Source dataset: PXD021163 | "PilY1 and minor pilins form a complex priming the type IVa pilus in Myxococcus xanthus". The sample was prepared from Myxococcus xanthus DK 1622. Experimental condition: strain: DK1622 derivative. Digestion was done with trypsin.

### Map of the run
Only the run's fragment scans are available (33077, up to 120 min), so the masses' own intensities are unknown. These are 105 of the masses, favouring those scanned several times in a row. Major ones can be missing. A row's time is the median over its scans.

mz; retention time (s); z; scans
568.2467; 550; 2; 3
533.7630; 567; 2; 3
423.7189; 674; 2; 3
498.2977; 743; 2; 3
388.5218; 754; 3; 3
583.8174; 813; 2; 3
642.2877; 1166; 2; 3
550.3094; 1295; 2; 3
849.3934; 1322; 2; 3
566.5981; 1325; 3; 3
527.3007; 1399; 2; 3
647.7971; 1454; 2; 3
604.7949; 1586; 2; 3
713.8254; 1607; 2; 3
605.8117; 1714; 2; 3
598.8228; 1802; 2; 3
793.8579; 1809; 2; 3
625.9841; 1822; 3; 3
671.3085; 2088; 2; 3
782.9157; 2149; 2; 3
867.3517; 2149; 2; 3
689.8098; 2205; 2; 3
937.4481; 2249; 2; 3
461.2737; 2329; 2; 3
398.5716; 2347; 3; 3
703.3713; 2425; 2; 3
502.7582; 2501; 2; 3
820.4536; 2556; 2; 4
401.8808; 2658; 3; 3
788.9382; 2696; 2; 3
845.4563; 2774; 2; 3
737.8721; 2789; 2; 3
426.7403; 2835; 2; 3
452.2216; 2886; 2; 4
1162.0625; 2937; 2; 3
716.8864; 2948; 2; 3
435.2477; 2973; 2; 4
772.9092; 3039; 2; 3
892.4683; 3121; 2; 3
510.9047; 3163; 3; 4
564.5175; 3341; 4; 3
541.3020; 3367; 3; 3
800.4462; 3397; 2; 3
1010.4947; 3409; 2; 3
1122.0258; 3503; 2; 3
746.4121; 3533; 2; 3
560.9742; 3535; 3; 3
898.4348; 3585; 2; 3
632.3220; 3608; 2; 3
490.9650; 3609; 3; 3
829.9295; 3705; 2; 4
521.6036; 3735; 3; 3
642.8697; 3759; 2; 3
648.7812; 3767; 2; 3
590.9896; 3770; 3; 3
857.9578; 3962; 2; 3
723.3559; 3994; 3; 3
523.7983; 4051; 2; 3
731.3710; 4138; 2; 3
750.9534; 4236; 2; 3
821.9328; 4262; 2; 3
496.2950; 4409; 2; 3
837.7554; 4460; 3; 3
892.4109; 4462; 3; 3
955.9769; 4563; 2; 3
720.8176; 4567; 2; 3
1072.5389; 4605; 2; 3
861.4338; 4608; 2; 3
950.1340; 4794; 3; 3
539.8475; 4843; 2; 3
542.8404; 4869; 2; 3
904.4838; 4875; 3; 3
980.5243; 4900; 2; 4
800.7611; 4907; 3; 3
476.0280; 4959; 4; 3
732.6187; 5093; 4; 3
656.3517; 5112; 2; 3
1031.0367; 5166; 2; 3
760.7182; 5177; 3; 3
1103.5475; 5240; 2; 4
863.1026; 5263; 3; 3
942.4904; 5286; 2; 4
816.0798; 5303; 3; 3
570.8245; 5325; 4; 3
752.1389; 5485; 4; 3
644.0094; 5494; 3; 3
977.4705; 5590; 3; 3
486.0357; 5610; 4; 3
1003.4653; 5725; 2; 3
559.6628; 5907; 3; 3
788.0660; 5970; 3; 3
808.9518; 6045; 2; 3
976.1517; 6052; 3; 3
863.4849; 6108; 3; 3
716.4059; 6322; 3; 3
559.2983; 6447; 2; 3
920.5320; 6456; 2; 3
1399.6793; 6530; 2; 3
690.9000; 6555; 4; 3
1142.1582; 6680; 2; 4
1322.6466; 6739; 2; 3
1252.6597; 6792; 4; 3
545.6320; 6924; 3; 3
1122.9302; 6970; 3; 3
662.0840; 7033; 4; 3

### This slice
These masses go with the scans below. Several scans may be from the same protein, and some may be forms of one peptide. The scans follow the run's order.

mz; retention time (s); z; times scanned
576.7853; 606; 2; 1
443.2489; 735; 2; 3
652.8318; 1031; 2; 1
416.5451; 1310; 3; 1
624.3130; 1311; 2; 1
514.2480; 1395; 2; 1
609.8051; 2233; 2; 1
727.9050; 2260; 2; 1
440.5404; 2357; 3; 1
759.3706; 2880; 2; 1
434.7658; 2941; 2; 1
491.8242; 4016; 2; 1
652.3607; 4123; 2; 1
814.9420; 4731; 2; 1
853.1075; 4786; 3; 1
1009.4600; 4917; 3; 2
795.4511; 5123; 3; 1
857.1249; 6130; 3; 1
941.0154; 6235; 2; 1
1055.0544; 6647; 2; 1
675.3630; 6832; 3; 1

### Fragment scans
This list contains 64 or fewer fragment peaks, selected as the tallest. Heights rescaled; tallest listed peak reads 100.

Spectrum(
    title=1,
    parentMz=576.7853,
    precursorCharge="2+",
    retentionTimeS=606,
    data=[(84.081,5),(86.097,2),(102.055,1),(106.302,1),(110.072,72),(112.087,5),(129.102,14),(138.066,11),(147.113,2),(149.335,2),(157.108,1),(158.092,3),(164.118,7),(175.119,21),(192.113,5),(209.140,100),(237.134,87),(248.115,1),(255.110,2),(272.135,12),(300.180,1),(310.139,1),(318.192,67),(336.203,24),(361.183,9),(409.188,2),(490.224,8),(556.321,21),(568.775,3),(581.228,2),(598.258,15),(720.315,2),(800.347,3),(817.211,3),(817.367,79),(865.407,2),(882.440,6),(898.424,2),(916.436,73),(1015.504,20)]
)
Peptide: HVVPTEEGER
Match confidence: confident, 99%
From: Transcriptional regulator, LysR family (MXAN_1726, Q1DBJ6)
Peak identities:
- y1 +R, 175.119
- y3 +GE, 361.183
- y4 +E, 490.224
- y5^2+ +E, 310.139
- y6 +T, 720.315
- y7 +P, 817.367
- y7^2+, 409.188
- y8 +V, 916.436
- y9 +V, 1015.504
- b2 +HV, 237.134
- b3 +V, 336.203
- y1-H2O, 157.108
- y1-NH3, 158.092
- y7-NH3, 800.347
- y8-H2O, 898.424
- b3-H2O, 318.192
- a2, 209.140
- E immonium, 102.055
- H immonium, 110.072
- R-NH3 immonium, 112.087

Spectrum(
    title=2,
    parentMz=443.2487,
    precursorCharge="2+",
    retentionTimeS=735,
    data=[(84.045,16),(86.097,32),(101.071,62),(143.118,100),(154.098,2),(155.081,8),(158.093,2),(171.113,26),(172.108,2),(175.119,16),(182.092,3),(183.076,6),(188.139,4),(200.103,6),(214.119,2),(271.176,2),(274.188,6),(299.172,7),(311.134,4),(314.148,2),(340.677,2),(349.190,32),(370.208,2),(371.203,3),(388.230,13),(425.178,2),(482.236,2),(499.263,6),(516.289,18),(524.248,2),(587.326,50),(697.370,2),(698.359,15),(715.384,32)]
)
Peptide: GLQAQNVR
Match confidence: confident, 99%
From: Cold-shock protein, CspA family (MXAN_3345, Q1D730)
Peak identities:
- y1 +R, 175.119
- y2 +V, 274.188
- y3 +N, 388.230
- y4 +Q, 516.289
- y5 +A, 587.326
- y6 +Q, 715.384
- b2 +GL, 171.113
- b3 +Q, 299.172
- b4 +A, 370.208
- y1-NH3, 158.093
- y3-NH3, 371.203
- y4-NH3, 499.263
- y6-NH3, 698.359
- a2, 143.118
- a3, 271.176
- QA-CO internal, 172.108
- QA internal, 200.103
- NV internal, 214.119
- AQN internal, 314.148
- Q-NH3 immonium, 84.045
- L/I immonium, 86.097
- Q immonium, 101.071

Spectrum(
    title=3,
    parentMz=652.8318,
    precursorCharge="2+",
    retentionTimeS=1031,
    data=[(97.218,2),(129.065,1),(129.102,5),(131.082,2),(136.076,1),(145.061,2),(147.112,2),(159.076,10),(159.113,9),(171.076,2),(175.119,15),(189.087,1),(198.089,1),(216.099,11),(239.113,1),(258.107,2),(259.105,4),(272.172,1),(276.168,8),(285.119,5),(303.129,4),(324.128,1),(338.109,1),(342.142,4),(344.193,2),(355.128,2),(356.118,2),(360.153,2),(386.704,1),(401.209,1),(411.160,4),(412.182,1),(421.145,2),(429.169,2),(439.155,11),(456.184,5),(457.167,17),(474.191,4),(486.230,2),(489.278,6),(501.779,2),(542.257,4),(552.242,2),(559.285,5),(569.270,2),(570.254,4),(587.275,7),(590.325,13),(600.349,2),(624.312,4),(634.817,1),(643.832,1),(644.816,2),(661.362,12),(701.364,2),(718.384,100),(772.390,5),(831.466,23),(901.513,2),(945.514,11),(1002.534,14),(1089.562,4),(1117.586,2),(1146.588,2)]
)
Peptide: TGGSGNIGATNVTR
Match confidence: confident, 99%
From: Glycerol-3-phosphate acyltransferase (plsY, Q1DCA9)
Peak identities:
- y1 +R, 175.119
- y2 +T, 276.168
- y4 +NV, 489.278
- y5 +T, 590.325
- y6 +A, 661.362
- y7 +G, 718.384
- y8 +I, 831.466
- y9 +N, 945.514
- y10 +G, 1002.534
- y11 +S, 1089.562
- y12 +G, 1146.588
- b2 +TG, 159.076
- b3 +G, 216.099
- b4 +S, 303.129
- b5 +G, 360.153
- b6 +N, 474.191
- b7 +I, 587.275
- y7-NH3, 701.364
- b3-H2O, 198.089
- b4-H2O, 285.119
- b5-H2O, 342.142
- b6-H2O, 456.184
- b6-NH3, 457.167
- b7-H2O, 569.270
- b7-NH3, 570.254
- a2, 131.082
- a7, 559.285
- p-H2O^2+, 643.832
- GA internal, 129.065
- GS internal, 145.061
- SGN internal, 259.105

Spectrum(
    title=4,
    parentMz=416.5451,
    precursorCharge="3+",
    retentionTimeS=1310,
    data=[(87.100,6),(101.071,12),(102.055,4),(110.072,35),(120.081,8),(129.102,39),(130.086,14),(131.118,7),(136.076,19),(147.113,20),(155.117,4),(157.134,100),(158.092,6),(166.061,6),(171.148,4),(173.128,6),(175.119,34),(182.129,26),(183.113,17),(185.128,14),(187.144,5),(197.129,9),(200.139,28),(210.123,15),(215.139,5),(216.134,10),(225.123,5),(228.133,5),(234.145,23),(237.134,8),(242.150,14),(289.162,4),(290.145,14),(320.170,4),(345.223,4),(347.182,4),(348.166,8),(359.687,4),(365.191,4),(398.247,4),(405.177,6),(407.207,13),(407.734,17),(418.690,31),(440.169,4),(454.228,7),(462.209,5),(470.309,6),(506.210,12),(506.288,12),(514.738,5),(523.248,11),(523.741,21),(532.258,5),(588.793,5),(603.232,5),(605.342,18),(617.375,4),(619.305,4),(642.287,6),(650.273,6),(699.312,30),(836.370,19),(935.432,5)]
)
Peptide: ALQVHGGMGYSK
Match confidence: confident, 99%
From: Cyclohexane-1-carbonyl-CoA dehydrogenase (MXAN_3797, Q1D5U4)
Peak identities:
- y1 +K, 147.113
- y2 +S, 234.145
- y4 +GY, 454.228
- y6 +GM, 642.287
- y7 +G, 699.312
- y8 +H, 836.370
- y8^2+, 418.690
- y9 +V, 935.432
- y10^2+ +Q, 532.258
- y11^2+ +L, 588.793
- b2 +AL, 185.128
- y1-H2O, 129.102
- y1-NH3, 130.086
- y2-H2O, 216.134
- y10-H2O^2+, 523.248
- y10-NH3^2+, 523.741
- a2, 157.134
- QV-CO internal, 200.139
- QV internal, 228.133
- VH internal, 237.134
- LQ internal, 242.150
- QVH internal, 365.191
- Q immonium, 101.071
- H immonium, 110.072
- Y immonium, 136.076

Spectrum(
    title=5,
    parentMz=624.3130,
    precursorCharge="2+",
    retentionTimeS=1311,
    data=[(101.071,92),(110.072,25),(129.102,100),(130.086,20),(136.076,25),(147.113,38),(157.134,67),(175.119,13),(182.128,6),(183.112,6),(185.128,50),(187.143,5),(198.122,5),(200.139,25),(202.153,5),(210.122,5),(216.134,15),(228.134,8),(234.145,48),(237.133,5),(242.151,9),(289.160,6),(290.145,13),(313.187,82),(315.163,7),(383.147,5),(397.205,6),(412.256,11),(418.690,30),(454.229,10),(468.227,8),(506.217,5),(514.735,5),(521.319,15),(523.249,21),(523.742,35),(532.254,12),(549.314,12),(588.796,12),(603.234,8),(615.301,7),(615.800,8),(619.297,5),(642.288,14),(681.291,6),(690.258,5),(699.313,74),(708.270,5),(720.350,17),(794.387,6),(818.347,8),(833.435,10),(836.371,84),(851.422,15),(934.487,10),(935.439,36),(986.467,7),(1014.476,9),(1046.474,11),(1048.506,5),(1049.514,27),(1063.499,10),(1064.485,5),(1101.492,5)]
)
Same neutral mass as scan 4, at another charge and at about the same time. Recurring here: scan 4's y4, y6, y7, y8, y8^2+, y9, y10^2+ and y11^2+.
Peptide: ALQVHGGMGYSK
Match confidence: confident, 99%
From: Cyclohexane-1-carbonyl-CoA dehydrogenase (MXAN_3797, Q1D5U4)
Peak identities:
- y1 +K, 147.113
- y2 +S, 234.145
- y3 +Y, 397.205
- y4 +G, 454.229
- y6 +GM, 642.288
- y7 +G, 699.313
- y8 +H, 836.371
- y8^2+, 418.690
- y9 +V, 935.439
- y9^2+, 468.227
- y10 +Q, 1063.499
- y10^2+, 532.254
- y11^2+ +L, 588.796
- b2 +AL, 185.128
- b3 +Q, 313.187
- b4 +V, 412.256
- b5 +H, 549.314
- b9, 851.422
- b10 +Y, 1014.476
- y1-H2O, 129.102
- y1-NH3, 130.086
- y2-H2O, 216.134
- y10-NH3, 1046.474
- y10-H2O^2+, 523.249
- y10-NH3^2+, 523.742
- a2, 157.134
- a5, 521.319
- p-NH3^2+, 615.800
- QV-CO internal, 200.139
- QV internal, 228.134
- VH internal, 237.133
- LQ internal, 242.151
- HGGM internal, 383.147
- Q immonium, 101.071
- H immonium, 110.072
- Y immonium, 136.076

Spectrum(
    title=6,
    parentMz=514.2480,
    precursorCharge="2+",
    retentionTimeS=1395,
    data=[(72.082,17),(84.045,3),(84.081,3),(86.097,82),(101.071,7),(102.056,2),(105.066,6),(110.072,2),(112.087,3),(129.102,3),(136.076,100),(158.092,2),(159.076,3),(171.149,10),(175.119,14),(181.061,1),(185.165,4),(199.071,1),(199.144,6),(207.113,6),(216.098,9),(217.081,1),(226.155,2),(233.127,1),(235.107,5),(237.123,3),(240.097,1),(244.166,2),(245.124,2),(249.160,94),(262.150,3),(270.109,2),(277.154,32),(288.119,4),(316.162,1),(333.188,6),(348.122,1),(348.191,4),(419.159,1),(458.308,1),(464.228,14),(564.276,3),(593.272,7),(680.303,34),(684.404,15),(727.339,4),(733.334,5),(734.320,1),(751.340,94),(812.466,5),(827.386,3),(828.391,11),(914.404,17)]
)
Peptide: LYASEMASR
Match confidence: confident, 99%
From: Cyclohexane-1-carbonyl-CoA dehydrogenase (MXAN_3797, Q1D5U4)
Peak identities:
- y1 +R, 175.119
- y2 +S, 262.150
- y3 +A, 333.188
- y4 +M, 464.228
- y5 +E, 593.272
- y6 +S, 680.303
- y7 +A, 751.340
- y8 +Y, 914.404
- b2 +LY, 277.154
- b3 +A, 348.191
- y1-NH3, 158.092
- y2-NH3, 245.124
- y3-NH3, 316.162
- y7-H2O, 733.334
- y7-NH3, 734.320
- a2, 249.160
- AS internal, 159.076
- SE-H2O internal, 199.071
- YA-CO internal, 207.113
- SE internal, 217.081
- YA internal, 235.107
- ASE-H2O internal, 270.109
- ASE internal, 288.119
- SEM internal, 348.122
- ASEM internal, 419.159
- E-H2O immonium, 84.045
- L/I immonium, 86.097
- E immonium, 102.056
- R-NH3 immonium, 112.087
- Y immonium, 136.076

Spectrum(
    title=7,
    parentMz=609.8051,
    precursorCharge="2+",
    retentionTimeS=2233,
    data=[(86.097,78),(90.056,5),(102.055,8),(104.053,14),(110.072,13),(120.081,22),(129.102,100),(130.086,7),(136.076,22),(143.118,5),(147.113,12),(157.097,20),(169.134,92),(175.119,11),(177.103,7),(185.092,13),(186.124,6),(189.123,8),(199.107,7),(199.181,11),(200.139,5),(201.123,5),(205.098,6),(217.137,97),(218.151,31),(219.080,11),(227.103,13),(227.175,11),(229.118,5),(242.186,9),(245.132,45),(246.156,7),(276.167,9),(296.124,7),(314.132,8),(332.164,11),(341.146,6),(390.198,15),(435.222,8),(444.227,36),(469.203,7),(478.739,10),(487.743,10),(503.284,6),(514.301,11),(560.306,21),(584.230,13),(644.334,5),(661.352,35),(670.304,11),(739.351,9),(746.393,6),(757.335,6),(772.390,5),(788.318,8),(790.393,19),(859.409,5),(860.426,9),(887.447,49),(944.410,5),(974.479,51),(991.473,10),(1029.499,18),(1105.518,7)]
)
Peptide: LMSPETGLGDAK
Match confidence: confident, 99%
From: Lipoprotein (MXAN_1689, Q1DBN2)
Peak identities:
- y1 +K, 147.113
- y2 +A, 218.151
- y4 +GD, 390.198
- y5 +L, 503.284
- y6 +G, 560.306
- y7 +T, 661.352
- y8 +E, 790.393
- y9 +P, 887.447
- y9^2+, 444.227
- y10 +S, 974.479
- y10^2+, 487.743
- y11 +M, 1105.518
- b2 +LM, 245.132
- b3 +S, 332.164
- y1-H2O, 129.102
- y1-NH3, 130.086
- y2-H2O, 200.139
- y2-NH3, 201.123
- y8-H2O, 772.390
- y9-H2O^2+, 435.222
- y10-H2O^2+, 478.739
- a2, 217.137
- SP-CO internal, 157.097
- SP internal, 185.092
- PE-CO internal, 199.107
- MS internal, 219.080
- PE internal, 227.103
- SPE-H2O internal, 296.124
- SPE internal, 314.132
- L/I immonium, 86.097
- E immonium, 102.055
- M immonium, 104.053

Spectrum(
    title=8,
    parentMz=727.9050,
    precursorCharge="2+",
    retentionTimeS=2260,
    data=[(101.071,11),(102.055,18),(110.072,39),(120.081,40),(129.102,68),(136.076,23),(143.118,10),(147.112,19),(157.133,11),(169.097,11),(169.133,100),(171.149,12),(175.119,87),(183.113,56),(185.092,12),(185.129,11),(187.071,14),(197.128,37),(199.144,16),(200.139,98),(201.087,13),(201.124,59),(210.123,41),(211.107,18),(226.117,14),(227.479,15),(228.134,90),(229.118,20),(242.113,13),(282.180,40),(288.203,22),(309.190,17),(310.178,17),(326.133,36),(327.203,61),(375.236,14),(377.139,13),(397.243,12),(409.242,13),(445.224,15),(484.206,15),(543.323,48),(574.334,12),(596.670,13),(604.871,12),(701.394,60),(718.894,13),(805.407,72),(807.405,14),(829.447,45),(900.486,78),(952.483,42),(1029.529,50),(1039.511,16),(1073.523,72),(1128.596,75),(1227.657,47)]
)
Peptide: QVVVEAQGTPASIR
Match confidence: confident, 99%
From: DUF2381 family protein (MXAN_1897, Q1DB31)
Peak identities:
- y1 +R, 175.119
- y2 +I, 288.203
- y3 +S, 375.236
- y5 +PA, 543.323
- y7 +GT, 701.394
- y8 +Q, 829.447
- y9 +A, 900.486
- y10 +E, 1029.529
- y11 +V, 1128.596
- y12 +V, 1227.657
- b2 +QV, 228.134
- b3 +V, 327.203
- b2-H2O, 210.123
- b2-NH3, 211.107
- b3-H2O, 309.190
- b3-NH3, 310.178
- b4-NH3, 409.242
- a1, 101.071
- a2, 200.139
- p-H2O^2+, 718.894
- PA internal, 169.097
- VV-CO internal, 171.149
- SI-H2O internal, 183.113
- VV internal, 199.144
- EA internal, 201.087
- SI internal, 201.124
- VE internal, 229.118
- E immonium, 102.055

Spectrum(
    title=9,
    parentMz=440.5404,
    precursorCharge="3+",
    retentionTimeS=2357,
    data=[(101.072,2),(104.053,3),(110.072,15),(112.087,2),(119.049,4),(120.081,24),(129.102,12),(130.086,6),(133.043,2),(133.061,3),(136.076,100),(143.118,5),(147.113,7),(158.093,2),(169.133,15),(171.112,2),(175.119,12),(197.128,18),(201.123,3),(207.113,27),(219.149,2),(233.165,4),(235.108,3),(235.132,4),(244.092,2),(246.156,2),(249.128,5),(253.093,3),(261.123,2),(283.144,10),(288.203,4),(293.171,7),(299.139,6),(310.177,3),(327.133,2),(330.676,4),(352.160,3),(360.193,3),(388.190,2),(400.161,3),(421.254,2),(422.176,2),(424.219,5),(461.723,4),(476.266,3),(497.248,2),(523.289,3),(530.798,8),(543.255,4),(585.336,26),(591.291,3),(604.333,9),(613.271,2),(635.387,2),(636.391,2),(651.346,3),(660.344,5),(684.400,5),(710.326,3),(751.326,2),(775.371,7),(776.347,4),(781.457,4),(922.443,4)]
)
Peptide: AYYFDHVNYK
Match confidence: confident, 99%
From: Lipoprotein (MXAN_1689, Q1DBN2)
Peak identities:
- y1 +K, 147.113
- y2 +Y, 310.177
- y3 +N, 424.219
- y4 +V, 523.289
- y5 +H, 660.344
- y5^2+, 330.676
- y6 +D, 775.371
- y6^2+, 388.190
- y7 +F, 922.443
- y7^2+, 461.723
- y8^2+ +Y, 543.255
- b2 +AY, 235.108
- y1-H2O, 129.102
- y1-NH3, 130.086
- a2, 207.113
- DH internal, 253.093
- YY-CO internal, 299.139
- YY internal, 327.133
- DHV internal, 352.160
- FDH internal, 400.161
- H immonium, 110.072
- F immonium, 120.081
- Y immonium, 136.076

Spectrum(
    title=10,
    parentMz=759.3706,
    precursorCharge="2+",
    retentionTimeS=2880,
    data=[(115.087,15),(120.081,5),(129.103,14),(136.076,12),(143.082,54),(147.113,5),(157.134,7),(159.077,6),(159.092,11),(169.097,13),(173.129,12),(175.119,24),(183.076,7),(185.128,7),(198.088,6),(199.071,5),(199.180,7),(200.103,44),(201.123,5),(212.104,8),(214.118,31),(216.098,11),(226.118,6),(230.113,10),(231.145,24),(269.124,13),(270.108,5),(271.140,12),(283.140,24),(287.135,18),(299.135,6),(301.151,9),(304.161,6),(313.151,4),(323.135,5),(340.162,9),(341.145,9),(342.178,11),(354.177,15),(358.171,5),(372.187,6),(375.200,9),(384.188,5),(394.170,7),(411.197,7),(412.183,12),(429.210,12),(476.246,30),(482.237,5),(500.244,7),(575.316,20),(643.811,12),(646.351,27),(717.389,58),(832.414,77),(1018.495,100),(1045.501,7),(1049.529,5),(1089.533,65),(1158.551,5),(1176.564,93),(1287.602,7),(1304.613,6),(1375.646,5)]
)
Peptide: AAAQSAWDAAVTAER
Match confidence: confident, 99%
From: Lipoprotein (MXAN_1689, Q1DBN2)
Peak identities:
- y1 +R, 175.119
- y2 +E, 304.161
- y3 +A, 375.200
- y4 +T, 476.246
- y5 +V, 575.316
- y6 +A, 646.351
- y7 +A, 717.389
- y8 +D, 832.414
- y9 +W, 1018.495
- y10 +A, 1089.533
- y11 +S, 1176.564
- y12 +Q, 1304.613
- b2 +AA, 143.082
- b3 +A, 214.118
- b4 +Q, 342.178
- b5 +S, 429.210
- b6 +A, 500.244
- y2-NH3, 287.135
- y3-NH3, 358.171
- y11-H2O, 1158.551
- y12-NH3, 1287.602
- y12-H2O^2+, 643.811
- b5-H2O, 411.197
- b5-NH3, 412.183
- b6-H2O, 482.237
- a2, 115.087
- SA internal, 159.077
- VT-CO internal, 173.129
- QS-H2O internal, 198.088
- AQ internal, 200.103
- VT internal, 201.123
- QS internal, 216.098
- AAQ internal, 271.140
- W immonium, 159.092

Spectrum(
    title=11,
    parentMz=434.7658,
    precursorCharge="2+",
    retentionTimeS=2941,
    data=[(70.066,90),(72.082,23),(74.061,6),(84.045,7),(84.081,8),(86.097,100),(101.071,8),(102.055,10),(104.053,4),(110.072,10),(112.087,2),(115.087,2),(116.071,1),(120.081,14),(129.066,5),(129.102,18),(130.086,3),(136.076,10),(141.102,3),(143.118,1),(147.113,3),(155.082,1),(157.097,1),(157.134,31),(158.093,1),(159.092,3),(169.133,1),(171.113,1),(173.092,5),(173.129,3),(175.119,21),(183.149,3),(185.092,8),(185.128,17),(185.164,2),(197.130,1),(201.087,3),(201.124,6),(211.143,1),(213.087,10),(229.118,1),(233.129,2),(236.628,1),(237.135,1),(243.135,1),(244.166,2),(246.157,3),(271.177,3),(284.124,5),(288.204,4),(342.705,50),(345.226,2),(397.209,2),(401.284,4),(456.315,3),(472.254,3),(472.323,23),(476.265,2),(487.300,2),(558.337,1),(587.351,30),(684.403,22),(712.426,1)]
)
Peptide: LAPDALLR
Match confidence: fairly confident, 95%
From: Uncharacterized protein TP-0789 domain-containing protein (MXAN_1606, Q1DBW5)
Peak identities:
- y1 +R, 175.119
- y2 +L, 288.204
- y3 +L, 401.284
- y4 +A, 472.323
- y5 +D, 587.351
- y6 +P, 684.403
- y6^2+, 342.705
- b2 +LA, 185.128
- b4 +PD, 397.209
- y1-NH3, 158.093
- y2-NH3, 271.177
- a2, 157.134
- PD-CO internal, 185.092
- PD internal, 213.087
- APD internal, 284.124
- P immonium, 70.066
- L/I immonium, 86.097
- R-NH3 immonium, 112.087

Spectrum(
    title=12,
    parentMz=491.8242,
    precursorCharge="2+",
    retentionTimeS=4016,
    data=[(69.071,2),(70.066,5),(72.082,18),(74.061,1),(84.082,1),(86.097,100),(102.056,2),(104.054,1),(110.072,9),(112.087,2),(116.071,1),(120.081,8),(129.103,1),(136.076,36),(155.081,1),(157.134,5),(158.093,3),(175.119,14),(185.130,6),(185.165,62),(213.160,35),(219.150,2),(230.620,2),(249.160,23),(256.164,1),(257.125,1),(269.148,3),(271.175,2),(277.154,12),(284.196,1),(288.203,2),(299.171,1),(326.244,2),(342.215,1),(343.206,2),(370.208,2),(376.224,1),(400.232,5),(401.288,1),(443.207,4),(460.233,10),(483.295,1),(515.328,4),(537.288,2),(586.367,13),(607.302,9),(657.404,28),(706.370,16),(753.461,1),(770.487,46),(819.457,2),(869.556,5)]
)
Peptide: IVIAANLLR
Match confidence: confident, 99%
From: Cyclohexane-1-carbonyl-CoA dehydrogenase (MXAN_3797, Q1D5U4)
Peak identities:
- y1 +R, 175.119
- y2 +L, 288.203
- y3 +L, 401.288
- y4 +N, 515.328
- y5 +A, 586.367
- y6 +A, 657.404
- y7 +I, 770.487
- y8 +V, 869.556
- b2 +IV, 213.160
- b3 +I, 326.244
- y1-NH3, 158.093
- y2-NH3, 271.175
- y7-NH3, 753.461
- a2, 185.165
- IA-CO internal, 157.134
- IA internal, 185.130
- IAA internal, 256.164
- AAN internal, 257.125
- VIA internal, 284.196
- ANL internal, 299.171
- IAAN internal, 370.208
- V immonium, 72.082
- L/I immonium, 86.097
- R-NH3 immonium, 112.087
Apparently also in the isolation window: YLVFPGMR (2+, m/z 491.76): b2 277.154, b3 376.224, y4 460.233, y5 607.302, y6 706.370, y7 819.457

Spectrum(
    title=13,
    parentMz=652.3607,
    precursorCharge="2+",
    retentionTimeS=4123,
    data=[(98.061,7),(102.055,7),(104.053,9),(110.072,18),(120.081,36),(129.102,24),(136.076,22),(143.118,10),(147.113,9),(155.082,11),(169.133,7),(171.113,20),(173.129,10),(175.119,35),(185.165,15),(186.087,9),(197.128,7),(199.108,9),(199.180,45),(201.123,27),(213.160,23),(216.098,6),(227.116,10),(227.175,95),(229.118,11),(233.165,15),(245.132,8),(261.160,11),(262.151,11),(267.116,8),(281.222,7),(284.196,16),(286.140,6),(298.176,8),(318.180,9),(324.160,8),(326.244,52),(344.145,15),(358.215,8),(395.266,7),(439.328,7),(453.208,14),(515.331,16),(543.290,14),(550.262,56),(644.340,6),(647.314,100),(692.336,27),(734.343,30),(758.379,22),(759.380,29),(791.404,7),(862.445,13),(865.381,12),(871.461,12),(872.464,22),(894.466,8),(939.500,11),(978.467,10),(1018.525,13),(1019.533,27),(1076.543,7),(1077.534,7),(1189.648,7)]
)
Peptide: LLVLMSPPPEHA
Match confidence: confident, 99%
From: Cupin domain protein (MXAN_6340, Q1CYQ8)
Peak identities:
- y2 +HA, 227.116
- y4 +PE, 453.208
- y5 +P, 550.262
- y6 +P, 647.314
- y6^2+, 324.160
- y7 +S, 734.343
- y8 +M, 865.381
- y9 +L, 978.467
- y10 +V, 1077.534
- b2 +LL, 227.175
- b3 +V, 326.244
- b4 +L, 439.328
- a2, 199.180
- LV-CO internal, 185.165
- LV internal, 213.160
- LM internal, 245.132
- E immonium, 102.055
- M immonium, 104.053
- H immonium, 110.072

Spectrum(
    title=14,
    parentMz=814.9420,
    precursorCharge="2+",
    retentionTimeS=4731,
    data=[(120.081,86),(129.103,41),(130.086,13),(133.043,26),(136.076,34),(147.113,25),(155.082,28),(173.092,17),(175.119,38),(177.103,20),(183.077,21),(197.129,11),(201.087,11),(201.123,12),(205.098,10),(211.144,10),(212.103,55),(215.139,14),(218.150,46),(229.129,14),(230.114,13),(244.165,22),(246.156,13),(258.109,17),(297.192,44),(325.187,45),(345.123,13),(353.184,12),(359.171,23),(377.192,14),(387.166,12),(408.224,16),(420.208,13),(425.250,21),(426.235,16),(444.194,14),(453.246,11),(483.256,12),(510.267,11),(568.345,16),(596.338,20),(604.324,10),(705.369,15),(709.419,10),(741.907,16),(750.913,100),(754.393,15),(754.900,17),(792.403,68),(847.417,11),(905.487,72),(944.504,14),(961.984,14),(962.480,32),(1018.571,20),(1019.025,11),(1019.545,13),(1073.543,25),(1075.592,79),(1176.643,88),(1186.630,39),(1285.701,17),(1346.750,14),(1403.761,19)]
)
Peptide: GAPGGLTGLISTQVMAR
Match confidence: confident, 99%
From: DUF2381 family protein (MXAN_1897, Q1DB31)
Peak identities:
- y1 +R, 175.119
- y2 +A, 246.156
- y5 +QVM, 604.324
- y6 +T, 705.369
- y7 +S, 792.403
- y8 +I, 905.487
- y9 +L, 1018.571
- y10 +G, 1075.592
- y11 +T, 1176.643
- y13 +GL, 1346.750
- y14 +G, 1403.761
- y15^2+ +P, 750.913
- b6, 453.246
- y2-NH3, 229.129
- y15-H2O^2+, 741.907
- a6, 425.250
- PGG internal, 212.103
- PGGL internal, 325.187
- PGGLT internal, 426.235
- PGGLTG internal, 483.256

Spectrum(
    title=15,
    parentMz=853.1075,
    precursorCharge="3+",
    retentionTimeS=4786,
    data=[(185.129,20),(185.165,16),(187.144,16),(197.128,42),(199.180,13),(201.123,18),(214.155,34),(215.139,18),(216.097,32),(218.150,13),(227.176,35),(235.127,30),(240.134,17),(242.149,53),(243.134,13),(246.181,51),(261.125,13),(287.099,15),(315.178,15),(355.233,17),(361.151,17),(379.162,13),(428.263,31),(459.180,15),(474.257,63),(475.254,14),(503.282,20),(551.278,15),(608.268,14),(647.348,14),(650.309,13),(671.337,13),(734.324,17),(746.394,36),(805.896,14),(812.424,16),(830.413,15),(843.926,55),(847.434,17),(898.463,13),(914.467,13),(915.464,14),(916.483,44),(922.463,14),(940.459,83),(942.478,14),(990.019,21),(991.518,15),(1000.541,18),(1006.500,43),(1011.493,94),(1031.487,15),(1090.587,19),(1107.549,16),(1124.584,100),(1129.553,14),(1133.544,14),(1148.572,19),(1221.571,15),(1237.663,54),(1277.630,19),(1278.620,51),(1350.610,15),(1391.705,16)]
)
Peptide: YSQSLAITAGNDVIIAGGWHAADVK
Match confidence: fairly confident, 90%
From: Lipoprotein (MXAN_1689, Q1DBN2)
Peak identities:
- y2 +VK, 246.181
- y5 +AAD, 503.282
- y9, 940.459
- y10 +A, 1011.493
- y11 +I, 1124.584
- y12 +I, 1237.663
- y17^2+, 847.434
- y20^2+ +AIT, 990.019
- b3 +YSQ, 379.162
- b6 +SLA, 650.309
- b12, 1221.571
- y9-H2O, 922.463
- y11-NH3, 1107.549
- b3-H2O, 361.151
- IAG internal, 242.149
- GND internal, 287.099
- IIAG internal, 355.233

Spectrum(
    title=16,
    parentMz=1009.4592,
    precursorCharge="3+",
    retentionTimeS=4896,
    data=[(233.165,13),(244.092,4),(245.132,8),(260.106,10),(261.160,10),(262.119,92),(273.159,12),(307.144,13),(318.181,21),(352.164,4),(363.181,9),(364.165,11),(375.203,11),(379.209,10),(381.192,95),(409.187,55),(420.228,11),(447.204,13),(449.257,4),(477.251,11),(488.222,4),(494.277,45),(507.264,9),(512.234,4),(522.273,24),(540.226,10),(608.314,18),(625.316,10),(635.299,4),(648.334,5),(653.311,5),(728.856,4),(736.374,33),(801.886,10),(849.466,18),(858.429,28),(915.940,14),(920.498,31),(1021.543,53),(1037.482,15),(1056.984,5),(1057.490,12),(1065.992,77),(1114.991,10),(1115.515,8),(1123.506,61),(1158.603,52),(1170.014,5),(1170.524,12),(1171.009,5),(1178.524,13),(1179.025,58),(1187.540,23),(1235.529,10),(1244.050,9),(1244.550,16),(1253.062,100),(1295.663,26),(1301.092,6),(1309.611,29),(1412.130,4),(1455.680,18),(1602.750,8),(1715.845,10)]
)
Peptide: GFGFIMQDGGGEDLFC[Carbamidomethyl]HHTAIQTQGFR
Match confidence: confident, 99%
From: Cold-shock protein, CspA family (MXAN_3345, Q1D730)
Peak identities:
- y3 +GFR, 379.209
- y4 +Q, 507.264
- y5 +T, 608.314
- y6 +Q, 736.374
- y7 +I, 849.466
- y8 +A, 920.498
- y9 +T, 1021.543
- y10 +H, 1158.603
- y11 +H, 1295.663
- y11^2+, 648.334
- y12 +C[Carbamidomethyl], 1455.680
- y13 +F, 1602.750
- y13^2+, 801.886
- y14 +L, 1715.845
- y14^2+, 858.429
- y15^2+ +D, 915.940
- y18^2+ +GGE, 1037.482
- y19^2+ +G, 1065.992
- y20^2+ +D, 1123.506
- y21^2+ +Q, 1187.540
- y22^2+ +M, 1253.062
- y23^2+ +I, 1309.611
- b3 +GFG, 262.119
- b4 +F, 409.187
- b5 +I, 522.273
- b6 +M, 653.311
- y19-H2O^2+, 1056.984
- y19-NH3^2+, 1057.490
- y20-NH3^2+, 1114.991
- y21-H2O^2+, 1178.524
- y21-NH3^2+, 1179.025
- y22-H2O^2+, 1244.050
- y22-NH3^2+, 1244.550
- y23-NH3^2+, 1301.092
- b6-H2O, 635.299
- a4, 381.192
- a5, 494.277
- a6, 625.316
- FI-CO internal, 233.165
- QD internal, 244.092
- IM internal, 245.132
- MQ internal, 260.106
- FI internal, 261.160
- GFI internal, 318.181
- FGF internal, 352.164

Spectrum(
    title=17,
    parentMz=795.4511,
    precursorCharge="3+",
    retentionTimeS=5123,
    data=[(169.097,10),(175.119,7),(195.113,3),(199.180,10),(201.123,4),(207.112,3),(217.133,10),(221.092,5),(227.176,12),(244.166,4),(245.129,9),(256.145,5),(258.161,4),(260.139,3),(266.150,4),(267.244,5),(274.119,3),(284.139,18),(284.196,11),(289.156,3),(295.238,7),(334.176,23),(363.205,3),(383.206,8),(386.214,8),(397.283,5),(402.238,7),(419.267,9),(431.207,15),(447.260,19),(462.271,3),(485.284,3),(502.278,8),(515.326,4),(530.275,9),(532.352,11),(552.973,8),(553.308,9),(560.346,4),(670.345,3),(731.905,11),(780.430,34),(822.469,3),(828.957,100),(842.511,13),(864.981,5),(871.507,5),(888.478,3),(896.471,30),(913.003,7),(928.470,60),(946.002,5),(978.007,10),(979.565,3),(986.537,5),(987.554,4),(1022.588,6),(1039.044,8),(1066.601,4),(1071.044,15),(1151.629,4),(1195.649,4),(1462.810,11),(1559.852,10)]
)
Peptide: LLYGLPAPPPAVESHPLTVGSLR
Match confidence: confident, 99%
From: Encapsulin nanocompartment cargo protein EncB (encB, Q1D6H3)
Peak identities:
- y1 +R, 175.119
- y8, 842.511
- y9 +H, 979.565
- y10 +S, 1066.601
- y11 +E, 1195.649
- y14 +PAV, 1462.810
- y14^2+, 731.905
- y15 +P, 1559.852
- y15^2+, 780.430
- y16^2+ +P, 828.957
- y18^2+ +PA, 913.003
- b2 +LL, 227.176
- b4 +YG, 447.260
- b5 +L, 560.346
- a2, 199.180
- a4, 419.267
- a5, 532.352
- PAP internal, 266.150
- LYG internal, 334.176
- PAPP internal, 363.205
- PPPAV internal, 462.271

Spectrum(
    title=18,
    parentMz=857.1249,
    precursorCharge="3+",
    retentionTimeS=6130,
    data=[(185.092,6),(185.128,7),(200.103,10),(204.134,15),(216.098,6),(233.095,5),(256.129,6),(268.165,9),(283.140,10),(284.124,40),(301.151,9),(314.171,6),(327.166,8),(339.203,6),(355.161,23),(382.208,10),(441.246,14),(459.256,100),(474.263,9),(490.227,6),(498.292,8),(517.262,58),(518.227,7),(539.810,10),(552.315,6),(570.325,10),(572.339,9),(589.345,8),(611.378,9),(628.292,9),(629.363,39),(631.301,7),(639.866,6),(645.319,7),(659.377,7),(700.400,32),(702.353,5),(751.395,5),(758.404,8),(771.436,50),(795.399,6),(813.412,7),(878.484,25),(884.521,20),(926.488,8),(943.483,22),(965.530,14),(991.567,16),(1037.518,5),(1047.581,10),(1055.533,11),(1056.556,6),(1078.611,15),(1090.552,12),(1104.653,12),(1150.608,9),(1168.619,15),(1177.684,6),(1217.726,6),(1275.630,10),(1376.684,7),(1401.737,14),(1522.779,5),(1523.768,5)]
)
Peptide: AQTVGIGDAIELPADAYIAAGLPGTGK
Match confidence: confident, 99%
From: Lipoprotein (MXAN_1689, Q1DBN2)
Peak identities:
- y2 +GK, 204.134
- y5 +PGT, 459.256
- y6 +L, 572.339
- y7 +G, 629.363
- y8 +A, 700.400
- y9 +A, 771.436
- y10 +I, 884.521
- y11 +Y, 1047.581
- y15, 1401.737
- b2 +AQ, 200.103
- b3 +T, 301.151
- b6 +VGI, 570.325
- b9 +GDA, 813.412
- b10 +I, 926.488
- b11 +E, 1055.533
- b12 +L, 1168.619
- b16, 1522.779
- y5-H2O, 441.246
- b3-H2O, 283.140
- b3-NH3, 284.124
- b4-H2O, 382.208
- b6-H2O, 552.315
- b9-H2O, 795.399
- b11-H2O, 1037.518
- b12-H2O, 1150.608
- AI internal, 185.128
- GTG internal, 216.098
- PGT internal, 256.129
- GLP internal, 268.165
- AIE internal, 314.171
- AGLP internal, 339.203
- PADA internal, 355.161
- PADAY internal, 518.227

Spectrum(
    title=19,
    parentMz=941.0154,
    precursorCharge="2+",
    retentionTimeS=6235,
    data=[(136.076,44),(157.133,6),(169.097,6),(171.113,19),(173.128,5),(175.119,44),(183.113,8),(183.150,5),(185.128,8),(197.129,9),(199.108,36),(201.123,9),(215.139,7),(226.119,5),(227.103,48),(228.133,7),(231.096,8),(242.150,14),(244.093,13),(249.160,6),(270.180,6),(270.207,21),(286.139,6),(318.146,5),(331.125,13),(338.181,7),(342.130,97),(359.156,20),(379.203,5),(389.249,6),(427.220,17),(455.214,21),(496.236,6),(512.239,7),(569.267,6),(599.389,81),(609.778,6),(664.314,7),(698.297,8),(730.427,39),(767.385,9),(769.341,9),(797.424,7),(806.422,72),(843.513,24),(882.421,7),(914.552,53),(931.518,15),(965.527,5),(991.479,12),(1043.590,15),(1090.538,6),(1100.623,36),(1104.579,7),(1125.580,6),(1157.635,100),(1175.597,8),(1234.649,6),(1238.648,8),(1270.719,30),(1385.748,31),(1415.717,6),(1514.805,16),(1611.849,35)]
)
Peptide: LGVPEDLGGEALMPLLTR
Match confidence: confident, 99%
From: Transcriptional regulator, LysR family (MXAN_1726, Q1DBJ6)
Peak identities:
- y1 +R, 175.119
- y3 +LT, 389.249
- y5 +PL, 599.389
- y6 +M, 730.427
- y7 +L, 843.513
- y8 +A, 914.552
- y9 +E, 1043.590
- y10 +G, 1100.623
- y11 +G, 1157.635
- y12 +L, 1270.719
- y13 +D, 1385.748
- y15 +PE, 1611.849
- y15^2+, 806.422
- b2 +LG, 171.113
- b3 +V, 270.180
- y15-H2O^2+, 797.424
- AL-CO internal, 157.133
- AL internal, 185.128
- VP internal, 197.129
- PE-CO internal, 199.108
- LT internal, 215.139
- PE internal, 227.103
- LGG internal, 228.133
- GGE internal, 244.093
- DLG internal, 286.139
- PED internal, 342.130
- PEDL internal, 455.214
- PEDLG internal, 512.239

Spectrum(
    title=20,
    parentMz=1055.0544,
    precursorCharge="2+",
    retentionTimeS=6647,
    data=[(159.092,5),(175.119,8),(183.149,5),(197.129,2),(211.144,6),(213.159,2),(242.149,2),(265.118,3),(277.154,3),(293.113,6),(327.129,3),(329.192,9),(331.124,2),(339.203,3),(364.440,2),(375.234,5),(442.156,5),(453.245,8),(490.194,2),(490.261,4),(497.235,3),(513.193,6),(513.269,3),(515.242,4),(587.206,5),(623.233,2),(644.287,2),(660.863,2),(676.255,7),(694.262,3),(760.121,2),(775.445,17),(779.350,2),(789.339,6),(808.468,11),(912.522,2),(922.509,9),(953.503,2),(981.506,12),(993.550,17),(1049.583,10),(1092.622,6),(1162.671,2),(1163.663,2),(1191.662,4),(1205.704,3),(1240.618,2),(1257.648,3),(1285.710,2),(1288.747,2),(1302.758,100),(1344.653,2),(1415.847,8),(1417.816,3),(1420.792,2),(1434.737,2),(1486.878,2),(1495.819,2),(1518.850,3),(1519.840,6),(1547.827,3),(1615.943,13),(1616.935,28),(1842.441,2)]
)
Peptide: YEGGTDALPLVAFPVGALYR
Match confidence: confident, 99%
From: Transcriptional regulator, LysR family (MXAN_1726, Q1DBJ6)
Peak identities:
- y1 +R, 175.119
- y7, 775.445
- y8 +F, 922.509
- y9 +A, 993.550
- y10 +V, 1092.622
- y11 +L, 1205.704
- y12 +P, 1302.758
- y13 +L, 1415.847
- y14 +A, 1486.878
- b2 +YE, 293.113
- b6, 623.233
- b7 +A, 694.262
- b5-H2O, 490.194
- b7-H2O, 676.255
- b8-H2O, 789.339
- a2, 265.118
- LP-CO internal, 183.149
- PV internal, 197.129
- LP internal, 211.144
- LV internal, 213.159
- GAL internal, 242.149
- LY internal, 277.154
- GGTD internal, 331.124

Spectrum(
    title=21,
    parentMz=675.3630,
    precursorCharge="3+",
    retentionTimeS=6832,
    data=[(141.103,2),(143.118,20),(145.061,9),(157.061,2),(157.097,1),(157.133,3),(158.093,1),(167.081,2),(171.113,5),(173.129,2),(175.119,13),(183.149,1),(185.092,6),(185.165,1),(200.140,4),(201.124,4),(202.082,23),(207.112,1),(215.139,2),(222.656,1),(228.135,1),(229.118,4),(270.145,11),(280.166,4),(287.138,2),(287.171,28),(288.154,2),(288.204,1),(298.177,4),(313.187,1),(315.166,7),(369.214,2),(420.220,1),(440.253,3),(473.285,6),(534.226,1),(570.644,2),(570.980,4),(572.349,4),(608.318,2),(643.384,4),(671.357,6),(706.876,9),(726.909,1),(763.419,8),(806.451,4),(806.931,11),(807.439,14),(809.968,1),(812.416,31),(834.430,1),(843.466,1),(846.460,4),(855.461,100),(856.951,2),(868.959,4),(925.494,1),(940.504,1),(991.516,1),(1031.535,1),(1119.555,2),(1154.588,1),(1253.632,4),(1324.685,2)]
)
Peptide: SGGIPSLAAVYLC[Carbamidomethyl]SFLGRR
Match confidence: fairly confident, 90%
From: Methyltransferase (MXAN_4597, Q1D3K8)
Peak identities:
- y1 +R, 175.119
- y11^2+, 671.357
- y12^2+ +A, 706.876
- y13^2+ +L, 763.419
- y14^2+ +S, 806.931
- y15^2+ +P, 855.461
- b2 +SG, 145.061
- b3 +G, 202.082
- b4 +I, 315.166
- b18^2+, 925.494
- y1-NH3, 158.093
- y8-NH3, 991.516
- y9-NH3, 1154.588
- y11-NH3, 1324.685
- y15-H2O^2+, 846.460
- a4, 287.171
- GI-CO internal, 143.118
- PS-CO internal, 157.097
- PS-H2O internal, 167.081
- GI internal, 171.113
- SL-CO internal, 173.129
- PS internal, 185.092
- SL internal, 201.124
- GGI internal, 228.135
- IPS-H2O internal, 280.166
- IPS internal, 298.177
- PSLA internal, 369.214
- PSLAA internal, 440.253
- y14^2+ iso1, 807.439

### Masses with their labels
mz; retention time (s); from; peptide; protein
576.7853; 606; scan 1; HVVPTEEGER; Transcriptional regulator, LysR family (Q1DBJ6)
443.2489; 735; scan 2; GLQAQNVR; Cold-shock protein, CspA family (Q1D730)
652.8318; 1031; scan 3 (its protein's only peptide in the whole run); TGGSGNIGATNVTR; plsY (rests on one peptide)
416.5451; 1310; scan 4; ALQVHGGMGYSK; Cyclohexane-1-carbonyl-CoA dehydrogenase (Q1D5U4)
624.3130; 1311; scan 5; ALQVHGGMGYSK; Cyclohexane-1-carbonyl-CoA dehydrogenase (Q1D5U4)
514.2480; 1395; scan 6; LYASEMASR; Cyclohexane-1-carbonyl-CoA dehydrogenase (Q1D5U4)
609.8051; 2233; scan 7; LMSPETGLGDAK; Lipoprotein (Q1DBN2)
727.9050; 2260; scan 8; QVVVEAQGTPASIR; DUF2381 family protein (Q1DB31)
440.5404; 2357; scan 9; AYYFDHVNYK; Lipoprotein (Q1DBN2)
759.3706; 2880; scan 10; AAAQSAWDAAVTAER; Lipoprotein (Q1DBN2)
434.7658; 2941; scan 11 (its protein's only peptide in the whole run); LAPDALLR; Uncharacterized protein TP-0789 domain-containing protein (Q1DBW5) (rests on one peptide)
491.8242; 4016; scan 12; IVIAANLLR; Cyclohexane-1-carbonyl-CoA dehydrogenase (Q1D5U4)
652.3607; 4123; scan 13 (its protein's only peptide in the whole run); LLVLMSPPPEHA; Cupin domain protein (Q1CYQ8) (rests on one peptide)
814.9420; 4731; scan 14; GAPGGLTGLISTQVMAR; DUF2381 family protein (Q1DB31)
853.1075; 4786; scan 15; YSQSLAITAGNDVIIAGGWHAADVK; Lipoprotein (Q1DBN2)
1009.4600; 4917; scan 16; GFGFIMQDGGGEDLFC[Carbamidomethyl]HHTAIQTQGFR; Cold-shock protein, CspA family (Q1D730)
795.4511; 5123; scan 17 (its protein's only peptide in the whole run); LLYGLPAPPPAVESHPLTVGSLR; encB (rests on one peptide)
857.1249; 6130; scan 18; AQTVGIGDAIELPADAYIAAGLPGTGK; Lipoprotein (Q1DBN2)
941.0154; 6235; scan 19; LGVPEDLGGEALMPLLTR; Transcriptional regulator, LysR family (Q1DBJ6)
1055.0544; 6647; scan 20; YEGGTDALPLVAFPVGALYR; Transcriptional regulator, LysR family (Q1DBJ6)
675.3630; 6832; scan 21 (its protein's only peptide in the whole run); SGGIPSLAAVYLC[Carbamidomethyl]SFLGRR; Methyltransferase (Q1D3K8) (rests on one peptide)

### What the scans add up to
- Scans 1, 19 and 20: 3 peptides of Transcriptional regulator, LysR family (MXAN_1726, Q1DBJ6). These scans cover residues 55-64, 94-111 and 176-195 of its 293 residues.
- Scans 2 and 16: 2 peptides of Cold-shock protein, CspA family (MXAN_3345, Q1D730). These scans cover residues 14-40 and 58-65 of its 67 residues.
- Scans 4, 5, 6 and 12: 3 peptides of Cyclohexane-1-carbonyl-CoA dehydrogenase (MXAN_3797, Q1D5U4). These scans cover residues 321-329, 334-345 and 371-379 of its 380 residues.
- Scans 7, 9, 10, 15 and 18: 5 peptides of Lipoprotein (MXAN_1689, Q1DBN2). These scans cover residues 62-88, 141-150, 180-204, 317-331 and 397-408 of its 422 residues.
- Scans 8 and 14: 2 peptides of DUF2381 family protein (MXAN_1897, Q1DB31). These scans cover residues 183-199 and 281-294 of its 318 residues.